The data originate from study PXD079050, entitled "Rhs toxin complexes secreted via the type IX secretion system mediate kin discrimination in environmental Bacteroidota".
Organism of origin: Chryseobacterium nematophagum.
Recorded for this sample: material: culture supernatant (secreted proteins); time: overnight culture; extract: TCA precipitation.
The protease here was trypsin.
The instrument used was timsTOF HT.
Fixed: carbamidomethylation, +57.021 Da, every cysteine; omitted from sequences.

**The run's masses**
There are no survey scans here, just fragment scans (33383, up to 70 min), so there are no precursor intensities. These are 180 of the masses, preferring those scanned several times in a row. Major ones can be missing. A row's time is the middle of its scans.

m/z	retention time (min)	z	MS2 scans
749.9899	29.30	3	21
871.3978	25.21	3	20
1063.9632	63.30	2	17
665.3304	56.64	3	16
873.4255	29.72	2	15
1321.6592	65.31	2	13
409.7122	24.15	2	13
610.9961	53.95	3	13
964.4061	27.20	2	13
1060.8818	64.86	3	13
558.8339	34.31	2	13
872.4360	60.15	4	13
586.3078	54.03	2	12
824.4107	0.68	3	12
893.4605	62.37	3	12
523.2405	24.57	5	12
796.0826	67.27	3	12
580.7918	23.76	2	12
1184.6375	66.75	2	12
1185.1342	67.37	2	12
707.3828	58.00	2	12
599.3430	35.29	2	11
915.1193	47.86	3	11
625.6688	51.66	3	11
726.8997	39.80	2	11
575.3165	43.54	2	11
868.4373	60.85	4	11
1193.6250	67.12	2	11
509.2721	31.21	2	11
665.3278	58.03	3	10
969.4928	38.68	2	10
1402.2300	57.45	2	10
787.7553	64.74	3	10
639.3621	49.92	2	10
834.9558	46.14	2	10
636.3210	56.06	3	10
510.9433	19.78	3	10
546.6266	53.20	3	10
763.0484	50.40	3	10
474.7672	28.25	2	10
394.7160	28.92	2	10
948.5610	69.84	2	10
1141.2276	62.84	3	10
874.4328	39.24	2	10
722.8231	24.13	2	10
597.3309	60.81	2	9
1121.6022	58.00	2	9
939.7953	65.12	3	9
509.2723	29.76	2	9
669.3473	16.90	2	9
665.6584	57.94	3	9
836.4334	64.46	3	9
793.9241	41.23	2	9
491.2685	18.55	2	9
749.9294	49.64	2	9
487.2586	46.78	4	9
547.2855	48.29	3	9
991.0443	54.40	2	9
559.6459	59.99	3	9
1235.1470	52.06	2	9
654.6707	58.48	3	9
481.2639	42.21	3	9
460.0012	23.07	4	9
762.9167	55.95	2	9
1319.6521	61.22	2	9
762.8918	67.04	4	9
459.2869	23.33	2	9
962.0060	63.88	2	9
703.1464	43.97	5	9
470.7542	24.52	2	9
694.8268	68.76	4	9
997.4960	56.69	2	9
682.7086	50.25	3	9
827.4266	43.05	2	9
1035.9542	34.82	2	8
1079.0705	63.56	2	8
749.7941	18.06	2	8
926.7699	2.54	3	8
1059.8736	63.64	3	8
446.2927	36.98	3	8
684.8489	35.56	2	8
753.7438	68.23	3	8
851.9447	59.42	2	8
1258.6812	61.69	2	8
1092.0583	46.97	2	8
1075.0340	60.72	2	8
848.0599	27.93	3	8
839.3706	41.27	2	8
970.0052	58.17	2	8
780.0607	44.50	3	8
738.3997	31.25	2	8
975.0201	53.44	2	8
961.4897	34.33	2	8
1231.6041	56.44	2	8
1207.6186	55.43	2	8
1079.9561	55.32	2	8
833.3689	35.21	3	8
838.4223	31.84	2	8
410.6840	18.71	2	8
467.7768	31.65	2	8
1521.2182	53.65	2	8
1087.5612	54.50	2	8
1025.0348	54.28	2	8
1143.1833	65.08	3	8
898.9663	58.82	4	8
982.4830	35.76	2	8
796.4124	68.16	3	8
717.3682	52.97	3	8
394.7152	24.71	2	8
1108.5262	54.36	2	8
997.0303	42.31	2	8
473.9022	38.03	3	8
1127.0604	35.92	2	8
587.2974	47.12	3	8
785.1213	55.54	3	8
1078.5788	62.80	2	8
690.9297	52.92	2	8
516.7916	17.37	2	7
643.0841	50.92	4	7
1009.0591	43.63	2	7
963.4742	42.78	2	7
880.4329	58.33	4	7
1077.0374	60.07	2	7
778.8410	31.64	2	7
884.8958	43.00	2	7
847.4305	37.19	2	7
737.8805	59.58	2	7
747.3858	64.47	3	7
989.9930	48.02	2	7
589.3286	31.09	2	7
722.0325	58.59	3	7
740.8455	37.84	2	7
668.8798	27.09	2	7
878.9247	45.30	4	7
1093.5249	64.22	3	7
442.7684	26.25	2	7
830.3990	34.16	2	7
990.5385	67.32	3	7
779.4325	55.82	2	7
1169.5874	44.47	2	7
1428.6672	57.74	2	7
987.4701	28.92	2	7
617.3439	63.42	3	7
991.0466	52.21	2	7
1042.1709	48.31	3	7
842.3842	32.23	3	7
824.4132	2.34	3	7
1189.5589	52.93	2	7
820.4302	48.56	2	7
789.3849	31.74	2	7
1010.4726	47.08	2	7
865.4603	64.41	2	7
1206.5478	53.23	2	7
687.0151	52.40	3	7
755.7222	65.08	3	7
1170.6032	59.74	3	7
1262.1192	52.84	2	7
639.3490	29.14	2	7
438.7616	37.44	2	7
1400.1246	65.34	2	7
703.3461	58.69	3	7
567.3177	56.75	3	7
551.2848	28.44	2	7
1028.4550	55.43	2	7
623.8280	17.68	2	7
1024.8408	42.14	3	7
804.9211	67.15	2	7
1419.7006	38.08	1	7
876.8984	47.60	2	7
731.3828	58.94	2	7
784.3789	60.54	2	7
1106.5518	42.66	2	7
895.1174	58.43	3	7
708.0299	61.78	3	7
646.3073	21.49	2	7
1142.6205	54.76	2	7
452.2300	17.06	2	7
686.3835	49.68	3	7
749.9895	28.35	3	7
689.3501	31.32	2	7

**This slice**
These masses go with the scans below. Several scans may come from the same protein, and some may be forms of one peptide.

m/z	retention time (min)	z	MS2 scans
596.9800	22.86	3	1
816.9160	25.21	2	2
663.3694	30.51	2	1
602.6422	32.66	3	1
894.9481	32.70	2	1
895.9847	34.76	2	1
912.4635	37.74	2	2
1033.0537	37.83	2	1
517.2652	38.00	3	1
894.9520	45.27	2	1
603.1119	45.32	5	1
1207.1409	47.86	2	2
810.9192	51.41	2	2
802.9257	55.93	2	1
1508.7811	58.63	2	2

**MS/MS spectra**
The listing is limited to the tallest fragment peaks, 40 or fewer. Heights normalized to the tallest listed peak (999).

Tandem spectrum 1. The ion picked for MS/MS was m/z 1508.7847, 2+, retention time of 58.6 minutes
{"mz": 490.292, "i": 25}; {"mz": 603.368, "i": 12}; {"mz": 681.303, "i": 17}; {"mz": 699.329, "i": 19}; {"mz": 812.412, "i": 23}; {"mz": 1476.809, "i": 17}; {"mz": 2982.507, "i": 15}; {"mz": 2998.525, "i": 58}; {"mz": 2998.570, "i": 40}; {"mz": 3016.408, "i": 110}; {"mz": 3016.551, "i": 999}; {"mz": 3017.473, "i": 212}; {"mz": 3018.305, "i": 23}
Fragment annotation: 490.292 is y4; 603.368 is y5 +I; 1476.809 is y13; 699.329 is b6; 812.412 is b7 +I; 3016.551 is p
Peptide: QQEAEIISIANNTQPATFENTIITLEK (tentative)
Protein: Dipeptidyl carboxypeptidase (D1632_05040, A0A3M7LCQ5), if the peptide is right

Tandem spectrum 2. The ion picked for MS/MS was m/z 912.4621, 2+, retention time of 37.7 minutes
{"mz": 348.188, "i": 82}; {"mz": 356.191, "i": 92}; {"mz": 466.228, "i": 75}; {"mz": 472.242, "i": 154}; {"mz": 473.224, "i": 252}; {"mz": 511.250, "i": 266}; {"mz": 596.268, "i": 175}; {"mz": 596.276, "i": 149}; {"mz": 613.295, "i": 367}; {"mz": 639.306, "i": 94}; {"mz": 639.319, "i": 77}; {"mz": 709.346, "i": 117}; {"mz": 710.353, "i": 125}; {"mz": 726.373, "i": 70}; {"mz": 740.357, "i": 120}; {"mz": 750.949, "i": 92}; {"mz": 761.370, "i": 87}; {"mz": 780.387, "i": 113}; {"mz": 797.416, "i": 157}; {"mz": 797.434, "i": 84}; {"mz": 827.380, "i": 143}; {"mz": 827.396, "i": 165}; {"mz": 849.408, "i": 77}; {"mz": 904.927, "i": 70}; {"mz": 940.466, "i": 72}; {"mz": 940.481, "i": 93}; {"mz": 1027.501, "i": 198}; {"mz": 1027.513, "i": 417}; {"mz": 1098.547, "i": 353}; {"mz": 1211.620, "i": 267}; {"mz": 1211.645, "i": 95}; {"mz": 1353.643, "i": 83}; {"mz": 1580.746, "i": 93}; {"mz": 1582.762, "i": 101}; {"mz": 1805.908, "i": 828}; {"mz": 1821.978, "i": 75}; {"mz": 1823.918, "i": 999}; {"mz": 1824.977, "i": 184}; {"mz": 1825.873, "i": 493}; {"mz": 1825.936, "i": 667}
Fragment annotation: 348.188 is y3 +SNK; 511.250 is y4 +Y; 639.306 is y5 +Q; 740.357 is y6 +T; 827.396 is y7 +S; 940.481 is y8 +L; 1027.501 is y9 +S; 1098.547 is y10 +A; 1211.620 is y11 +L; 1582.762 is y14 +NQE; 356.191 is b3 +QIN; 613.295 is b5 +QE; 726.373 is b6 +L; 797.416 is b7 +A; 596.268 is b5-17; 709.346 is b6-17; 780.387 is b7-17; 1823.918 is p
Peptide: QINQELASLSTQYSNK (firm)
Protein: Dipeptidyl carboxypeptidase (D1632_05040, A0A3M7LCQ5)

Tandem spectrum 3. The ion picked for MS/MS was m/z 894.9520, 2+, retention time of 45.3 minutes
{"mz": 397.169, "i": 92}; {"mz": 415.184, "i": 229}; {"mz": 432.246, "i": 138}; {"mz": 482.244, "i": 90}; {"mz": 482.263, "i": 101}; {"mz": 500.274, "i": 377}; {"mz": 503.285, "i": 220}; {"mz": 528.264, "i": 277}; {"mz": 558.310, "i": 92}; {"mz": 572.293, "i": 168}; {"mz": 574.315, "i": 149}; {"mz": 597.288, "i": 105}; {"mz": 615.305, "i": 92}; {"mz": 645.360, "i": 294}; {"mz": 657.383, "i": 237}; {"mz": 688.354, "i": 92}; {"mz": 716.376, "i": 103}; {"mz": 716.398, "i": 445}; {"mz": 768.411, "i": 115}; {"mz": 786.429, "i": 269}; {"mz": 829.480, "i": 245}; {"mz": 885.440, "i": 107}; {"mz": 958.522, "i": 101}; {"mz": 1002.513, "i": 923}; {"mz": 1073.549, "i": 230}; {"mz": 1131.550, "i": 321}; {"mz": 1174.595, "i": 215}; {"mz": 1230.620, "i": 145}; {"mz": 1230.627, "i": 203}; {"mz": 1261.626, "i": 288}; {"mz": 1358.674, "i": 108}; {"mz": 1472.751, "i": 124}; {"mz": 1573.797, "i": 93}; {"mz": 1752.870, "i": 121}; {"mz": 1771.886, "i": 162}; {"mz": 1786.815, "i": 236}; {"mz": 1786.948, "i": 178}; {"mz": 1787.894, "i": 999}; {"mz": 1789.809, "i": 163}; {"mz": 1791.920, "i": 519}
Fragment annotation: 432.246 is y4; 503.285 is y5 +A; 574.315 is y6 +A; 645.360 is y7 +A; 716.398 is y8 +A; 829.480 is y9 +I; 958.522 is y10 +E; 1073.549 is y11 +D; 1174.595 is y12 +T; 1261.626 is y13 +S; 716.376 is y15^2 +GL; 415.184 is b4; 528.264 is b5 +L; 615.305 is b6 +S; 397.169 is b4-18; 597.288 is b6-18; 500.274 is a5
Peptide: ELDGLSTDEIAAAAVDAK (firm)
Protein: Dipeptidyl carboxypeptidase (D1632_05040, A0A3M7LCQ5)

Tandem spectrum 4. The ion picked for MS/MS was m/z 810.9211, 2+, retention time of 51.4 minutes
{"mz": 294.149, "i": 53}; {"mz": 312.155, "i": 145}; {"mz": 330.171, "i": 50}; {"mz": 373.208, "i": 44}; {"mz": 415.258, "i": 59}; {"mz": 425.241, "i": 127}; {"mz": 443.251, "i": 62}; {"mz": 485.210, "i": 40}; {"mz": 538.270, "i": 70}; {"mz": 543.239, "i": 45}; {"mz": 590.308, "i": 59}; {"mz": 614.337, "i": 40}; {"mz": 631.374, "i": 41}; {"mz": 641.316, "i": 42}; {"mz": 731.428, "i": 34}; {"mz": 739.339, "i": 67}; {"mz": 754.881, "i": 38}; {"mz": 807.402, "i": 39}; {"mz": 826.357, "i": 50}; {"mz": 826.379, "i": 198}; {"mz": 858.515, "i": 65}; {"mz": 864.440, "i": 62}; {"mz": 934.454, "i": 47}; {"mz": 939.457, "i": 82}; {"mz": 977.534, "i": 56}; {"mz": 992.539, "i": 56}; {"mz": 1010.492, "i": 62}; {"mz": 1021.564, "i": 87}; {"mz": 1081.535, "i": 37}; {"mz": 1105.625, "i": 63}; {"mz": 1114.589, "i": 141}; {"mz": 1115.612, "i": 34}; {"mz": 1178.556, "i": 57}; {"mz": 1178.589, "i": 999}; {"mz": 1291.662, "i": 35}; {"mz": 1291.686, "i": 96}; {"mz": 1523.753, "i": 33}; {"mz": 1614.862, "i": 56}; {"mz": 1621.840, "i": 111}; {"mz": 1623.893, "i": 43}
Fragment annotation: 294.149 is y2 +M[Oxidation]K; 538.270 is y4 +PF; 739.339 is y6 +SN; 826.379 is y7 +S; 939.457 is y8 +L; 1010.492 is y9 +A; 1081.535 is y10 +A; 1178.589 is y11 +P; 1291.662 is y12 +I; 330.171 is b3 +ELS; 443.251 is b4 +I; 1114.589 is y11-64; 312.155 is b3-18; 425.241 is b4-18; 415.258 is a4
Peptide: ELSIPAALSSNPFM[Oxidation]K (firm)
Protein: Dipeptidyl carboxypeptidase (D1632_05040, A0A3M7LCQ5)

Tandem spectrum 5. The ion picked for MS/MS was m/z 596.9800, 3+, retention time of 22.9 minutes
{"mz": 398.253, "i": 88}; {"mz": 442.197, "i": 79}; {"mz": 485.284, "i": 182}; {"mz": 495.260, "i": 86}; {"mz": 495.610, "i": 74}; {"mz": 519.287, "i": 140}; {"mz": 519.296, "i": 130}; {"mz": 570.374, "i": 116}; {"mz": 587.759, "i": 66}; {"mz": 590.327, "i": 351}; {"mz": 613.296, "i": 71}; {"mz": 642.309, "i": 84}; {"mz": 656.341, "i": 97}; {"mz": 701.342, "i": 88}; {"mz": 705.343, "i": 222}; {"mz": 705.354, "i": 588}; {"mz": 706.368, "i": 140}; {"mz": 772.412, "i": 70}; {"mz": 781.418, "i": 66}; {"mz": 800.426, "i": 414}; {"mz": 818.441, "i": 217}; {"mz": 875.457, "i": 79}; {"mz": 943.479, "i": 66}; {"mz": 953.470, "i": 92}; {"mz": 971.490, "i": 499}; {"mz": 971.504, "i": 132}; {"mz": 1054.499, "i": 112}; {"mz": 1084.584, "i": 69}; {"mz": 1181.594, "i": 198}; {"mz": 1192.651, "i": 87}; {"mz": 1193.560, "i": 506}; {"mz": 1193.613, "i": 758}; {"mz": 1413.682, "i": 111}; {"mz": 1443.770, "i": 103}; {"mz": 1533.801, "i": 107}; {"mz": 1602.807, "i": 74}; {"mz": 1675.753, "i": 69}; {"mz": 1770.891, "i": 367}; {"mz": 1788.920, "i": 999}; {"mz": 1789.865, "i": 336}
Fragment annotation: 519.287 is y4; 590.327 is y5 +A; 705.354 is y6 +D; 818.441 is y7 +L; 875.457 is y8 +G; 495.260 is y9^2 +N; 398.253 is b3 +RIQ; 485.284 is b4 +S; 800.426 is b7 +ISD; 971.490 is b9 +NG; 1084.584 is b10 +L; 587.759 is y11-17^2; 953.470 is b9-18; 1181.594 is b11-18; 1788.920 is p
Peptide: RIQSISDNGLDAESKR (firm)
Protein: Dipeptidyl carboxypeptidase (D1632_05040, A0A3M7LCQ5)

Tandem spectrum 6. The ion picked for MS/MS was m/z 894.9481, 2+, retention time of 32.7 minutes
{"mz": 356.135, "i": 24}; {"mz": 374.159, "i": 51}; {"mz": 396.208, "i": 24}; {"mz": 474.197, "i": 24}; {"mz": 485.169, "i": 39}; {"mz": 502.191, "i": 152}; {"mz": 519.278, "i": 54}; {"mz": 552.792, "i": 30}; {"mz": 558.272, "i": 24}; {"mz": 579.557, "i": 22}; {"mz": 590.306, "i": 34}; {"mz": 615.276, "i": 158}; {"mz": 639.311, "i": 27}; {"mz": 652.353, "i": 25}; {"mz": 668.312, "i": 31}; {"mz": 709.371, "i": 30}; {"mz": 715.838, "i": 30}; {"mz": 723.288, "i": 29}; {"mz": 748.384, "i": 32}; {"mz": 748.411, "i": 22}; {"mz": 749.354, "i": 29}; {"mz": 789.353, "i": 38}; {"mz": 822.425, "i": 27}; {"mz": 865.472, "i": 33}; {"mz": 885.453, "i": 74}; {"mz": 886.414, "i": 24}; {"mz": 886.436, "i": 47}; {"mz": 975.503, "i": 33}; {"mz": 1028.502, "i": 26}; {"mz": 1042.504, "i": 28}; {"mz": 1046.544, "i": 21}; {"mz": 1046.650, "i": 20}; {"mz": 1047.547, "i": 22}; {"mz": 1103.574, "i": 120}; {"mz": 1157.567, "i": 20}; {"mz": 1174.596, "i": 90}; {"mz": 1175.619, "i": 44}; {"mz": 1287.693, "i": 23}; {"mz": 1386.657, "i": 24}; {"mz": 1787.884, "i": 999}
Fragment annotation: 519.278 is y4; 590.306 is y5 +A; 748.384 is y7 +SA; 975.503 is y9 +NL; 1046.544 is y10 +A; 1103.574 is y11 +G; 1174.596 is y12 +A; 1287.693 is y13 +I; 502.191 is b4; 615.276 is b5 +I; 1157.567 is y12-17; 485.169 is b4-17; 668.312 is b6-18; 474.197 is a4; 886.436 is p-17^2; 1047.547 is y10 M+1
Peptide: [Gln->pyro-Glu]-QNFEIAGANLSAADKEK (firm)
Protein: Dipeptidyl carboxypeptidase (D1632_05040, A0A3M7LCQ5)

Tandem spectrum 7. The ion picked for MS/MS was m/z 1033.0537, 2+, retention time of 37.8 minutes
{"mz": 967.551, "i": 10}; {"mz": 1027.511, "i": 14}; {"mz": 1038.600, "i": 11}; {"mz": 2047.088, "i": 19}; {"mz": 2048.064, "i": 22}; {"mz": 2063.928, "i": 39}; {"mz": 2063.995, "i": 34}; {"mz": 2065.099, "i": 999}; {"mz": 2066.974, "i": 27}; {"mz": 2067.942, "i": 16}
Relative to scan 2, the neutral mass is about 241.18 Da heavier. The peaks in common include scan 2's y9. Shifted by that mass: scan 2's b6 to 967.551 (b8 here), b7 to 1038.600 (b9 here).
Fragment annotation: 1027.511 is y9; 967.551 is b8; 1038.600 is b9 +A; 2065.099 is p
Peptide: LKQINQELASLSTQYSNK (tentative)
Protein: Dipeptidyl carboxypeptidase (D1632_05040, A0A3M7LCQ5), if the peptide is right

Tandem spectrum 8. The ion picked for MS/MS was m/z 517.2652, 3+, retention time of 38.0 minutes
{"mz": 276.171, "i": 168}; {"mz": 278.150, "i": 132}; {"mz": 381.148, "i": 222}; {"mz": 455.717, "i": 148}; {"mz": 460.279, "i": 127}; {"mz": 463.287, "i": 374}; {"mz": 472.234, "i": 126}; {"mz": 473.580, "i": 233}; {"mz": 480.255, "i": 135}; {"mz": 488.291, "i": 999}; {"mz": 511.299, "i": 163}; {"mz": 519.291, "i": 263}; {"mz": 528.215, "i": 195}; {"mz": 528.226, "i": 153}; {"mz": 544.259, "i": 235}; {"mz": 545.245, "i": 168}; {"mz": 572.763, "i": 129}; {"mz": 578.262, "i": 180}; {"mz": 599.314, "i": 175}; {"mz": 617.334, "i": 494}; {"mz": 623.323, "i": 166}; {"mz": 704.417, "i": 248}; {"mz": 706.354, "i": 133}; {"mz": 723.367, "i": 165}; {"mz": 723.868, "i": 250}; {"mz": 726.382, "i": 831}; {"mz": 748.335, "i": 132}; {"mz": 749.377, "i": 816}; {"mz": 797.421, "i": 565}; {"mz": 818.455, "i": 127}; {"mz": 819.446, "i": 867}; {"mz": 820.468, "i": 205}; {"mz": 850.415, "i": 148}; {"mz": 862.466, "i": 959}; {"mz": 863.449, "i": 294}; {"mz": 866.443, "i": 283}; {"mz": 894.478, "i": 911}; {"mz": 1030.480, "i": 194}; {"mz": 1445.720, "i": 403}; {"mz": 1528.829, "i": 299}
Fragment annotation: 726.382 is y6; 797.421 is y7 +A; 894.478 is y8 +P; 381.148 is b3 +NEH; 528.215 is b4 +F; 578.262 is int PAFDF
Peptide: NEHFKPAFDFGLK (good)
Protein: Dipeptidyl carboxypeptidase (D1632_05040, A0A3M7LCQ5)

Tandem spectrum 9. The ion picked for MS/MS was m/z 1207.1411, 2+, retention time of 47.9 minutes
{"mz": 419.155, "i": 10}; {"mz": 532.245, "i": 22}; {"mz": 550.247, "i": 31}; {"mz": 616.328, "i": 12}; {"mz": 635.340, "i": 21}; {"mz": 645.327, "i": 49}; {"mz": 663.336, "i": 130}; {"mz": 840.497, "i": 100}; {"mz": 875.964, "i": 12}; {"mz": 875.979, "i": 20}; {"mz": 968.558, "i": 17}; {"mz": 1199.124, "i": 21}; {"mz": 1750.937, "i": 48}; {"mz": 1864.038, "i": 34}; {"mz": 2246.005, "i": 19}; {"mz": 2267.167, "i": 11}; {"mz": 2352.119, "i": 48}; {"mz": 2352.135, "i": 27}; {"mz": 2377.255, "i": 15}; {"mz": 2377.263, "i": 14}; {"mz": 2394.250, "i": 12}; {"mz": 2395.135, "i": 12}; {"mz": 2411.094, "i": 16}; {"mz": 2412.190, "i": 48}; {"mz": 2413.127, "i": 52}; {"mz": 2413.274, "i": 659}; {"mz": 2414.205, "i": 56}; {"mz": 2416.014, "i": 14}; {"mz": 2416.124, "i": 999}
Fragment annotation: 840.497 is y7; 968.558 is y8 +Q; 1750.937 is y15; 875.979 is y15^2; 1864.038 is y16 +L; 550.247 is b5; 663.336 is b6 +L; 2267.167 is b20; 419.155 is b4-18; 532.245 is b5-18; 645.327 is b6-18; 635.340 is a6; 2413.274 is p
Peptide: EGSYLLPLQNTTQQPQLQNLK (good)
Protein: Dipeptidyl carboxypeptidase (D1632_05040, A0A3M7LCQ5)

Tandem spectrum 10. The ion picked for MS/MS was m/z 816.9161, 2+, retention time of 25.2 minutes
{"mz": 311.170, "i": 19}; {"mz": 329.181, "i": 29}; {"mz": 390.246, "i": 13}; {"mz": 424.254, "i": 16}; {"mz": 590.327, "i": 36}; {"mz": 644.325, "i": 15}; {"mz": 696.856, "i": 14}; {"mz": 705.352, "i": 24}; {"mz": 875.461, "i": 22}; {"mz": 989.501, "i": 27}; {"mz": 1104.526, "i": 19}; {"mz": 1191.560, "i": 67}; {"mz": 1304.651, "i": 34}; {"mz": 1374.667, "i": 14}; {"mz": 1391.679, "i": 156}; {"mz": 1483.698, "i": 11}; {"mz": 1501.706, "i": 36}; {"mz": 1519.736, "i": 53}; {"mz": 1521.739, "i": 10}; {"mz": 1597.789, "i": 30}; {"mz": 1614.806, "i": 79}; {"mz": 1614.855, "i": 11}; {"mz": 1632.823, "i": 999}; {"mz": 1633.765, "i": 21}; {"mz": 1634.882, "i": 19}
Compared with scan 5, this peptide measures about 156.10 Da lighter. The peaks in common include that scan's y5, y6 and y8. Moved by the same mass: that scan's b4 to 329.181 (b3 here), b7 to 644.325 (b6 here).
Fragment annotation: 390.246 is y3 +SKR; 590.327 is y5 +AE; 705.352 is y6 +D; 875.461 is y8 +GL; 989.501 is y9 +N; 1104.526 is y10 +D; 1191.560 is y11 +S; 1304.651 is y12 +I; 1391.679 is y13 +S; 1519.736 is y14 +Q; 329.181 is b3 +IQS; 644.325 is b6 +ISD; 311.170 is b3-18; 424.254 is b4-18; 1632.823 is p
Peptide: IQSISDNGLDAESKR (firm)
Protein: Dipeptidyl carboxypeptidase (D1632_05040, A0A3M7LCQ5)

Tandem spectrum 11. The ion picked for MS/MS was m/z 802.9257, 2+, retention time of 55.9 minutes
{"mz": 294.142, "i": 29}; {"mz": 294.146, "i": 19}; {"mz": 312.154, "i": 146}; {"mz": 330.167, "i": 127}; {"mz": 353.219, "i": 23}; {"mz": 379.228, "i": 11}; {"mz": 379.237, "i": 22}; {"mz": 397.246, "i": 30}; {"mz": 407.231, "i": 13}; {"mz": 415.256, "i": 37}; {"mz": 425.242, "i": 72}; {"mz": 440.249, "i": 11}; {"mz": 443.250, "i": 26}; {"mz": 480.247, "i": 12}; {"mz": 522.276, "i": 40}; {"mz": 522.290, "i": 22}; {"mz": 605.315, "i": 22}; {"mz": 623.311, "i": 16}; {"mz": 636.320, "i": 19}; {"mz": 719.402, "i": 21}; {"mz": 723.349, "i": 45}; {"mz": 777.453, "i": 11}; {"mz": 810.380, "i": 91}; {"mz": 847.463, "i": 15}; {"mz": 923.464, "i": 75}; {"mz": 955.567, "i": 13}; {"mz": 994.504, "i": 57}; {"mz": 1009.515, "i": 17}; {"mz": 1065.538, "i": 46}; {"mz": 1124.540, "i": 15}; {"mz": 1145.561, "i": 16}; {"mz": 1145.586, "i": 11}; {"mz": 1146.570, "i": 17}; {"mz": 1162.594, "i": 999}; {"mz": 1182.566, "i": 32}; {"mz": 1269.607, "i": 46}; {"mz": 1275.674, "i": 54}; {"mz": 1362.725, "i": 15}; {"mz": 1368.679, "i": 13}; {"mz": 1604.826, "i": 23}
Against scan 4, this peptide measures about 15.99 Da lighter. Recurring here: that scan's b3 and b4. Shifted by that mass: scan 4's y4 to 522.276, y6 to 723.349, y7 to 810.380, y8 to 923.464, y9 to 994.504.
Fragment annotation: 522.276 is y4; 636.320 is y5 +N; 723.349 is y6 +S; 810.380 is y7 +S; 923.464 is y8 +L; 994.504 is y9 +A; 1065.538 is y10 +A; 1162.594 is y11 +P; 1275.674 is y12 +I; 1362.725 is y13 +S; 330.167 is b3 +ELS; 443.250 is b4 +I; 1145.561 is y11-17; 312.154 is b3-18; 425.242 is b4-18; 522.290 is b5-18; 777.453 is b8-18; 415.256 is a4; 1604.826 is p; 353.219 is int IPAA; 440.249 is int PAALS; 1146.570 is y11-17 M+1
Peptide: ELSIPAALSSNPFMK (firm)
Protein: Dipeptidyl carboxypeptidase (D1632_05040, A0A3M7LCQ5)

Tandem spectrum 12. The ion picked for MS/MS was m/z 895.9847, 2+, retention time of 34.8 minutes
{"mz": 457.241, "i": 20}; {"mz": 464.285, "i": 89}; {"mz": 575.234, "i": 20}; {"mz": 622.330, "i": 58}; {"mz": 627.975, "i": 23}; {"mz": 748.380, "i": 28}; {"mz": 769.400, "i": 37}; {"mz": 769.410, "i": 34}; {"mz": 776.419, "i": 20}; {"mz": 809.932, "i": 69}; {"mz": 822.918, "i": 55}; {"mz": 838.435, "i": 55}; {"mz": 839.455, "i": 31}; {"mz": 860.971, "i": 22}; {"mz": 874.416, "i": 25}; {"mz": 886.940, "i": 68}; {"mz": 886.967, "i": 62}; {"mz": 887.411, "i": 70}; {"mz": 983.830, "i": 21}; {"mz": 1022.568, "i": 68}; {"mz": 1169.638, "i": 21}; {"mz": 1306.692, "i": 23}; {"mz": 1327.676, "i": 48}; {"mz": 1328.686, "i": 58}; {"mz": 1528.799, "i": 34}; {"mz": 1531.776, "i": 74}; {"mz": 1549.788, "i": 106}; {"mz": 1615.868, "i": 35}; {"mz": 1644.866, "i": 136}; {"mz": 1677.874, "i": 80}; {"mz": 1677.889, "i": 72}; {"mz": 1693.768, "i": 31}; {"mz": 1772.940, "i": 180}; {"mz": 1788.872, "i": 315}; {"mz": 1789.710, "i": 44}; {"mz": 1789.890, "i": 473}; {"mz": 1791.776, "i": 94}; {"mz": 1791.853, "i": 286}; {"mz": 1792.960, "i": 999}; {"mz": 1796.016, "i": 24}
Fragment annotation: 464.285 is y4; 1022.568 is y9; 1169.638 is y10 +F; 1306.692 is y11 +H; 1549.788 is y13 +NE; 1677.874 is y14 +K; 839.455 is y14^2; 622.330 is b5; 769.400 is b6 +F; 1327.676 is b11; 1531.776 is b13 +FG; 1644.866 is b14 +L; 822.918 is b14^2; 886.967 is p-18^2; 1328.686 is b11 M+1
Peptide: IKNEHFKPAFDFGLK (firm)
Protein: Dipeptidyl carboxypeptidase (D1632_05040, A0A3M7LCQ5)

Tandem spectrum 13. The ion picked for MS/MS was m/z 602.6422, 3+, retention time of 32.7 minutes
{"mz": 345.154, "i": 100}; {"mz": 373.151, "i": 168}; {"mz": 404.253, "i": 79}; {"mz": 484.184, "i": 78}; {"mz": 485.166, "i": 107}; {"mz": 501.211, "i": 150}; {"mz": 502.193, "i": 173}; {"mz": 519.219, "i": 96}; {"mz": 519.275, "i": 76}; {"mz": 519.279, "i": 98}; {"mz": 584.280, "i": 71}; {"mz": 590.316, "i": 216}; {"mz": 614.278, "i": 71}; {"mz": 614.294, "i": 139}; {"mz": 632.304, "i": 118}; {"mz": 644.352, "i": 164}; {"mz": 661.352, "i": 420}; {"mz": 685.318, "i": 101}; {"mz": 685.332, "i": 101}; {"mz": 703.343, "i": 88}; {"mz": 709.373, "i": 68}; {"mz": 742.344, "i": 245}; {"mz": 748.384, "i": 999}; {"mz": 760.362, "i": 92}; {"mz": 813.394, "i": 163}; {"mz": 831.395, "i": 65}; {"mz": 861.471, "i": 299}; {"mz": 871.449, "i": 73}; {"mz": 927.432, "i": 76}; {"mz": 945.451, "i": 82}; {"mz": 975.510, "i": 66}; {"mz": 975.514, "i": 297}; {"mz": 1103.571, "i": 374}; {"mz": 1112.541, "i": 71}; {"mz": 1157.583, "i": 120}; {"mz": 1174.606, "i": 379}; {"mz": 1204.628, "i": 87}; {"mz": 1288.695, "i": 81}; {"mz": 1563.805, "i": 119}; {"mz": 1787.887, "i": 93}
Relative to scan 6, the neutral mass is about 17.02 Da heavier. The peaks in common include that scan's y4, y5, y7, y9, y11 and y12. Moved by the same mass: that scan's b4 to 519.219, b5 to 632.304.
Fragment annotation: 404.253 is y3 +KEK; 519.275 is y4 +D; 590.316 is y5 +A; 661.352 is y6 +A; 748.384 is y7 +S; 861.471 is y8 +L; 975.510 is y9 +N; 1103.571 is y11 +GA; 1174.606 is y12 +A; 644.352 is y13^2 +I; 1563.805 is y15 +FE; 519.219 is b4; 632.304 is b5 +I; 703.343 is b6 +A; 760.362 is b7 +G; 831.395 is b8 +A; 945.451 is b9 +N; 1157.583 is y12-17; 373.151 is b3-17; 501.211 is b4-18; 502.193 is b4-17; 614.294 is b5-18; 685.332 is b6-18; 742.344 is b7-18; 813.394 is b8-18; 927.432 is b9-18
Peptide: QNFEIAGANLSAADKEK (firm)
Protein: Dipeptidyl carboxypeptidase (D1632_05040, A0A3M7LCQ5)

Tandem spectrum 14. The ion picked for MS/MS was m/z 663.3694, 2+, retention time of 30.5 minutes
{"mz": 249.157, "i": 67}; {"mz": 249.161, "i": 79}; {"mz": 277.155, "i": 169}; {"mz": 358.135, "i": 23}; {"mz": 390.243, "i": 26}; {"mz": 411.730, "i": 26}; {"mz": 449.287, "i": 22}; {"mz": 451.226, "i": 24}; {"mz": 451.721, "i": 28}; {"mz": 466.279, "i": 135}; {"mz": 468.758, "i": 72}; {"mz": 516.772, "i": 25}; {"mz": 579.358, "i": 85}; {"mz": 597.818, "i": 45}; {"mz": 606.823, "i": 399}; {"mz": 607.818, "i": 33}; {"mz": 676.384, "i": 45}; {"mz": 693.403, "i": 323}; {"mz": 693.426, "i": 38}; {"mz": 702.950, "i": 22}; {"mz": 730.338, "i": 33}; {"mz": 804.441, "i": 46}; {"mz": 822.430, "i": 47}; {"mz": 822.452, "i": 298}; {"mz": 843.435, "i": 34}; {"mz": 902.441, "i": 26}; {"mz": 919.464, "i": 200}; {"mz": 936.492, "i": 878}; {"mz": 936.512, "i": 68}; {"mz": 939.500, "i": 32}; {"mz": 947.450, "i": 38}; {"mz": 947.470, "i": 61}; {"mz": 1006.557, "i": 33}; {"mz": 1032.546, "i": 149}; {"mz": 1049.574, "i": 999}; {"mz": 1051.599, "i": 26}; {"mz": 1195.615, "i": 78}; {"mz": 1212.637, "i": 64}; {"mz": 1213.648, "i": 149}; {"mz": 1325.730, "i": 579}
Fragment annotation: 466.279 is y3 +YKR; 579.358 is y4 +L; 693.403 is y5 +N; 822.452 is y6 +E; 411.730 is y6^2; 936.492 is y7 +N; 1049.574 is y8 +L; 1212.637 is y9 +Y; 606.823 is y9^2; 277.155 is b2 +IY; 390.243 is b3 +L; 676.384 is y5-17; 804.441 is y6-18; 919.464 is y7-17; 1032.546 is y8-17; 516.772 is y8-17^2; 1195.615 is y9-17; 597.818 is y9-18^2; 730.338 is b6-17; 843.435 is b7-17; 249.161 is a2; 1325.730 is p; 358.135 is int NEN
Peptide: IYLNENLYKR (firm)
Protein: Dipeptidyl carboxypeptidase (D1632_05040, A0A3M7LCQ5)

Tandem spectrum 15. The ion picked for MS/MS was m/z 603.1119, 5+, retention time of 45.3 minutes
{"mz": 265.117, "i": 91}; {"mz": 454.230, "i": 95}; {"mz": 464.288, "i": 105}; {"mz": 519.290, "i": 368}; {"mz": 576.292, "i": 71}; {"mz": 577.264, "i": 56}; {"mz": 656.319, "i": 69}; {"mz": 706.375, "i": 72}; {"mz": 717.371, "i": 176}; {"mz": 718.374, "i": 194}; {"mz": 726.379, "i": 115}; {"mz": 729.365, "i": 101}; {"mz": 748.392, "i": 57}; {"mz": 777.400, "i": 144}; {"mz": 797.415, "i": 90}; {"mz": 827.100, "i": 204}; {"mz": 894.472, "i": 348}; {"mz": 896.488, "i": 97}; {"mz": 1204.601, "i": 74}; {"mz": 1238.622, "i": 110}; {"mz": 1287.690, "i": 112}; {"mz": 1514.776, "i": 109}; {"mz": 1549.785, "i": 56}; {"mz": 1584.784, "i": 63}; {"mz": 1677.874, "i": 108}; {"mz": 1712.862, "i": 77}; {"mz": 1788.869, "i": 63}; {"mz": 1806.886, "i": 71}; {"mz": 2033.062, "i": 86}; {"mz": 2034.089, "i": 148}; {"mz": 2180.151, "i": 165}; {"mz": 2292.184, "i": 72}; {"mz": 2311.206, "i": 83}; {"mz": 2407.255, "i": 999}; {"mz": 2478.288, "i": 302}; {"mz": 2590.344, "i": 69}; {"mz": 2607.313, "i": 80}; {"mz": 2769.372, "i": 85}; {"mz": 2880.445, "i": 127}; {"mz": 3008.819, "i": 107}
Compared with scan 12, the neutral mass is about 1220.57 Da heavier. Shared peaks include that scan's y4, y13 and y14.
Fragment annotation: 464.288 is y4; 726.379 is y6 +FD; 797.415 is y7 +A; 894.472 is y8 +P; 718.374 is y12^2; 1549.785 is y13 +N; 1677.874 is y14 +K; 2034.089 is y17 +DKI; 2407.255 is y20 +PEF; 2478.288 is y21 +A; 2607.313 is y22 +E; 2292.184 is y19-18; 2880.445 is y24-18
Peptide: LQYEAPEFDKIKNEHFKPAFDFGLK (good)
Protein: Dipeptidyl carboxypeptidase (D1632_05040, A0A3M7LCQ5)

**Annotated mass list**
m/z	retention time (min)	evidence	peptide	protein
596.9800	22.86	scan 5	RIQSISDNGLDAESKR	Dipeptidyl carboxypeptidase (A0A3M7LCQ5)
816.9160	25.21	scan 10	IQSISDNGLDAESKR	Dipeptidyl carboxypeptidase (A0A3M7LCQ5)
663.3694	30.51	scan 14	IYLNENLYKR	Dipeptidyl carboxypeptidase (A0A3M7LCQ5)
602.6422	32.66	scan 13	QNFEIAGANLSAADKEK	Dipeptidyl carboxypeptidase (A0A3M7LCQ5)
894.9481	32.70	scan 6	[Gln->pyro-Glu]-QNFEIAGANLSAADKEK	Dipeptidyl carboxypeptidase (A0A3M7LCQ5)
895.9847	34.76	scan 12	IKNEHFKPAFDFGLK	Dipeptidyl carboxypeptidase (A0A3M7LCQ5)
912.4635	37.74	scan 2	QINQELASLSTQYSNK	Dipeptidyl carboxypeptidase (A0A3M7LCQ5)
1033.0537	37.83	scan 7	LKQINQELASLSTQYSNK (uncertain)	Dipeptidyl carboxypeptidase (A0A3M7LCQ5), if the peptide is right
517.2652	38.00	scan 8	NEHFKPAFDFGLK	Dipeptidyl carboxypeptidase (A0A3M7LCQ5)
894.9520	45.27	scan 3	ELDGLSTDEIAAAAVDAK	Dipeptidyl carboxypeptidase (A0A3M7LCQ5)
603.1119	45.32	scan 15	LQYEAPEFDKIKNEHFKPAFDFGLK	Dipeptidyl carboxypeptidase (A0A3M7LCQ5)
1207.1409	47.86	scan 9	EGSYLLPLQNTTQQPQLQNLK	Dipeptidyl carboxypeptidase (A0A3M7LCQ5)
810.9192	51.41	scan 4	ELSIPAALSSNPFM[Oxidation]K	Dipeptidyl carboxypeptidase (A0A3M7LCQ5)
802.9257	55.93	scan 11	ELSIPAALSSNPFMK	Dipeptidyl carboxypeptidase (A0A3M7LCQ5)
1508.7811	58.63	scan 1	QQEAEIISIANNTQPATFENTIITLEK (uncertain)	Dipeptidyl carboxypeptidase (A0A3M7LCQ5), if the peptide is right

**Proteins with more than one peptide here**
- Scans 2, 3, 4, 5, 6, 8, 9, 10, 11, 12, 13, 14 and 15: 11 peptides of Dipeptidyl carboxypeptidase (D1632_05040, A0A3M7LCQ5). These scans cover residues 30-44, 48-72, 141-165, 172-188, 191-206, 223-240 and 245-265 of its 712 residues. Scans 1 and 7 may belong here too.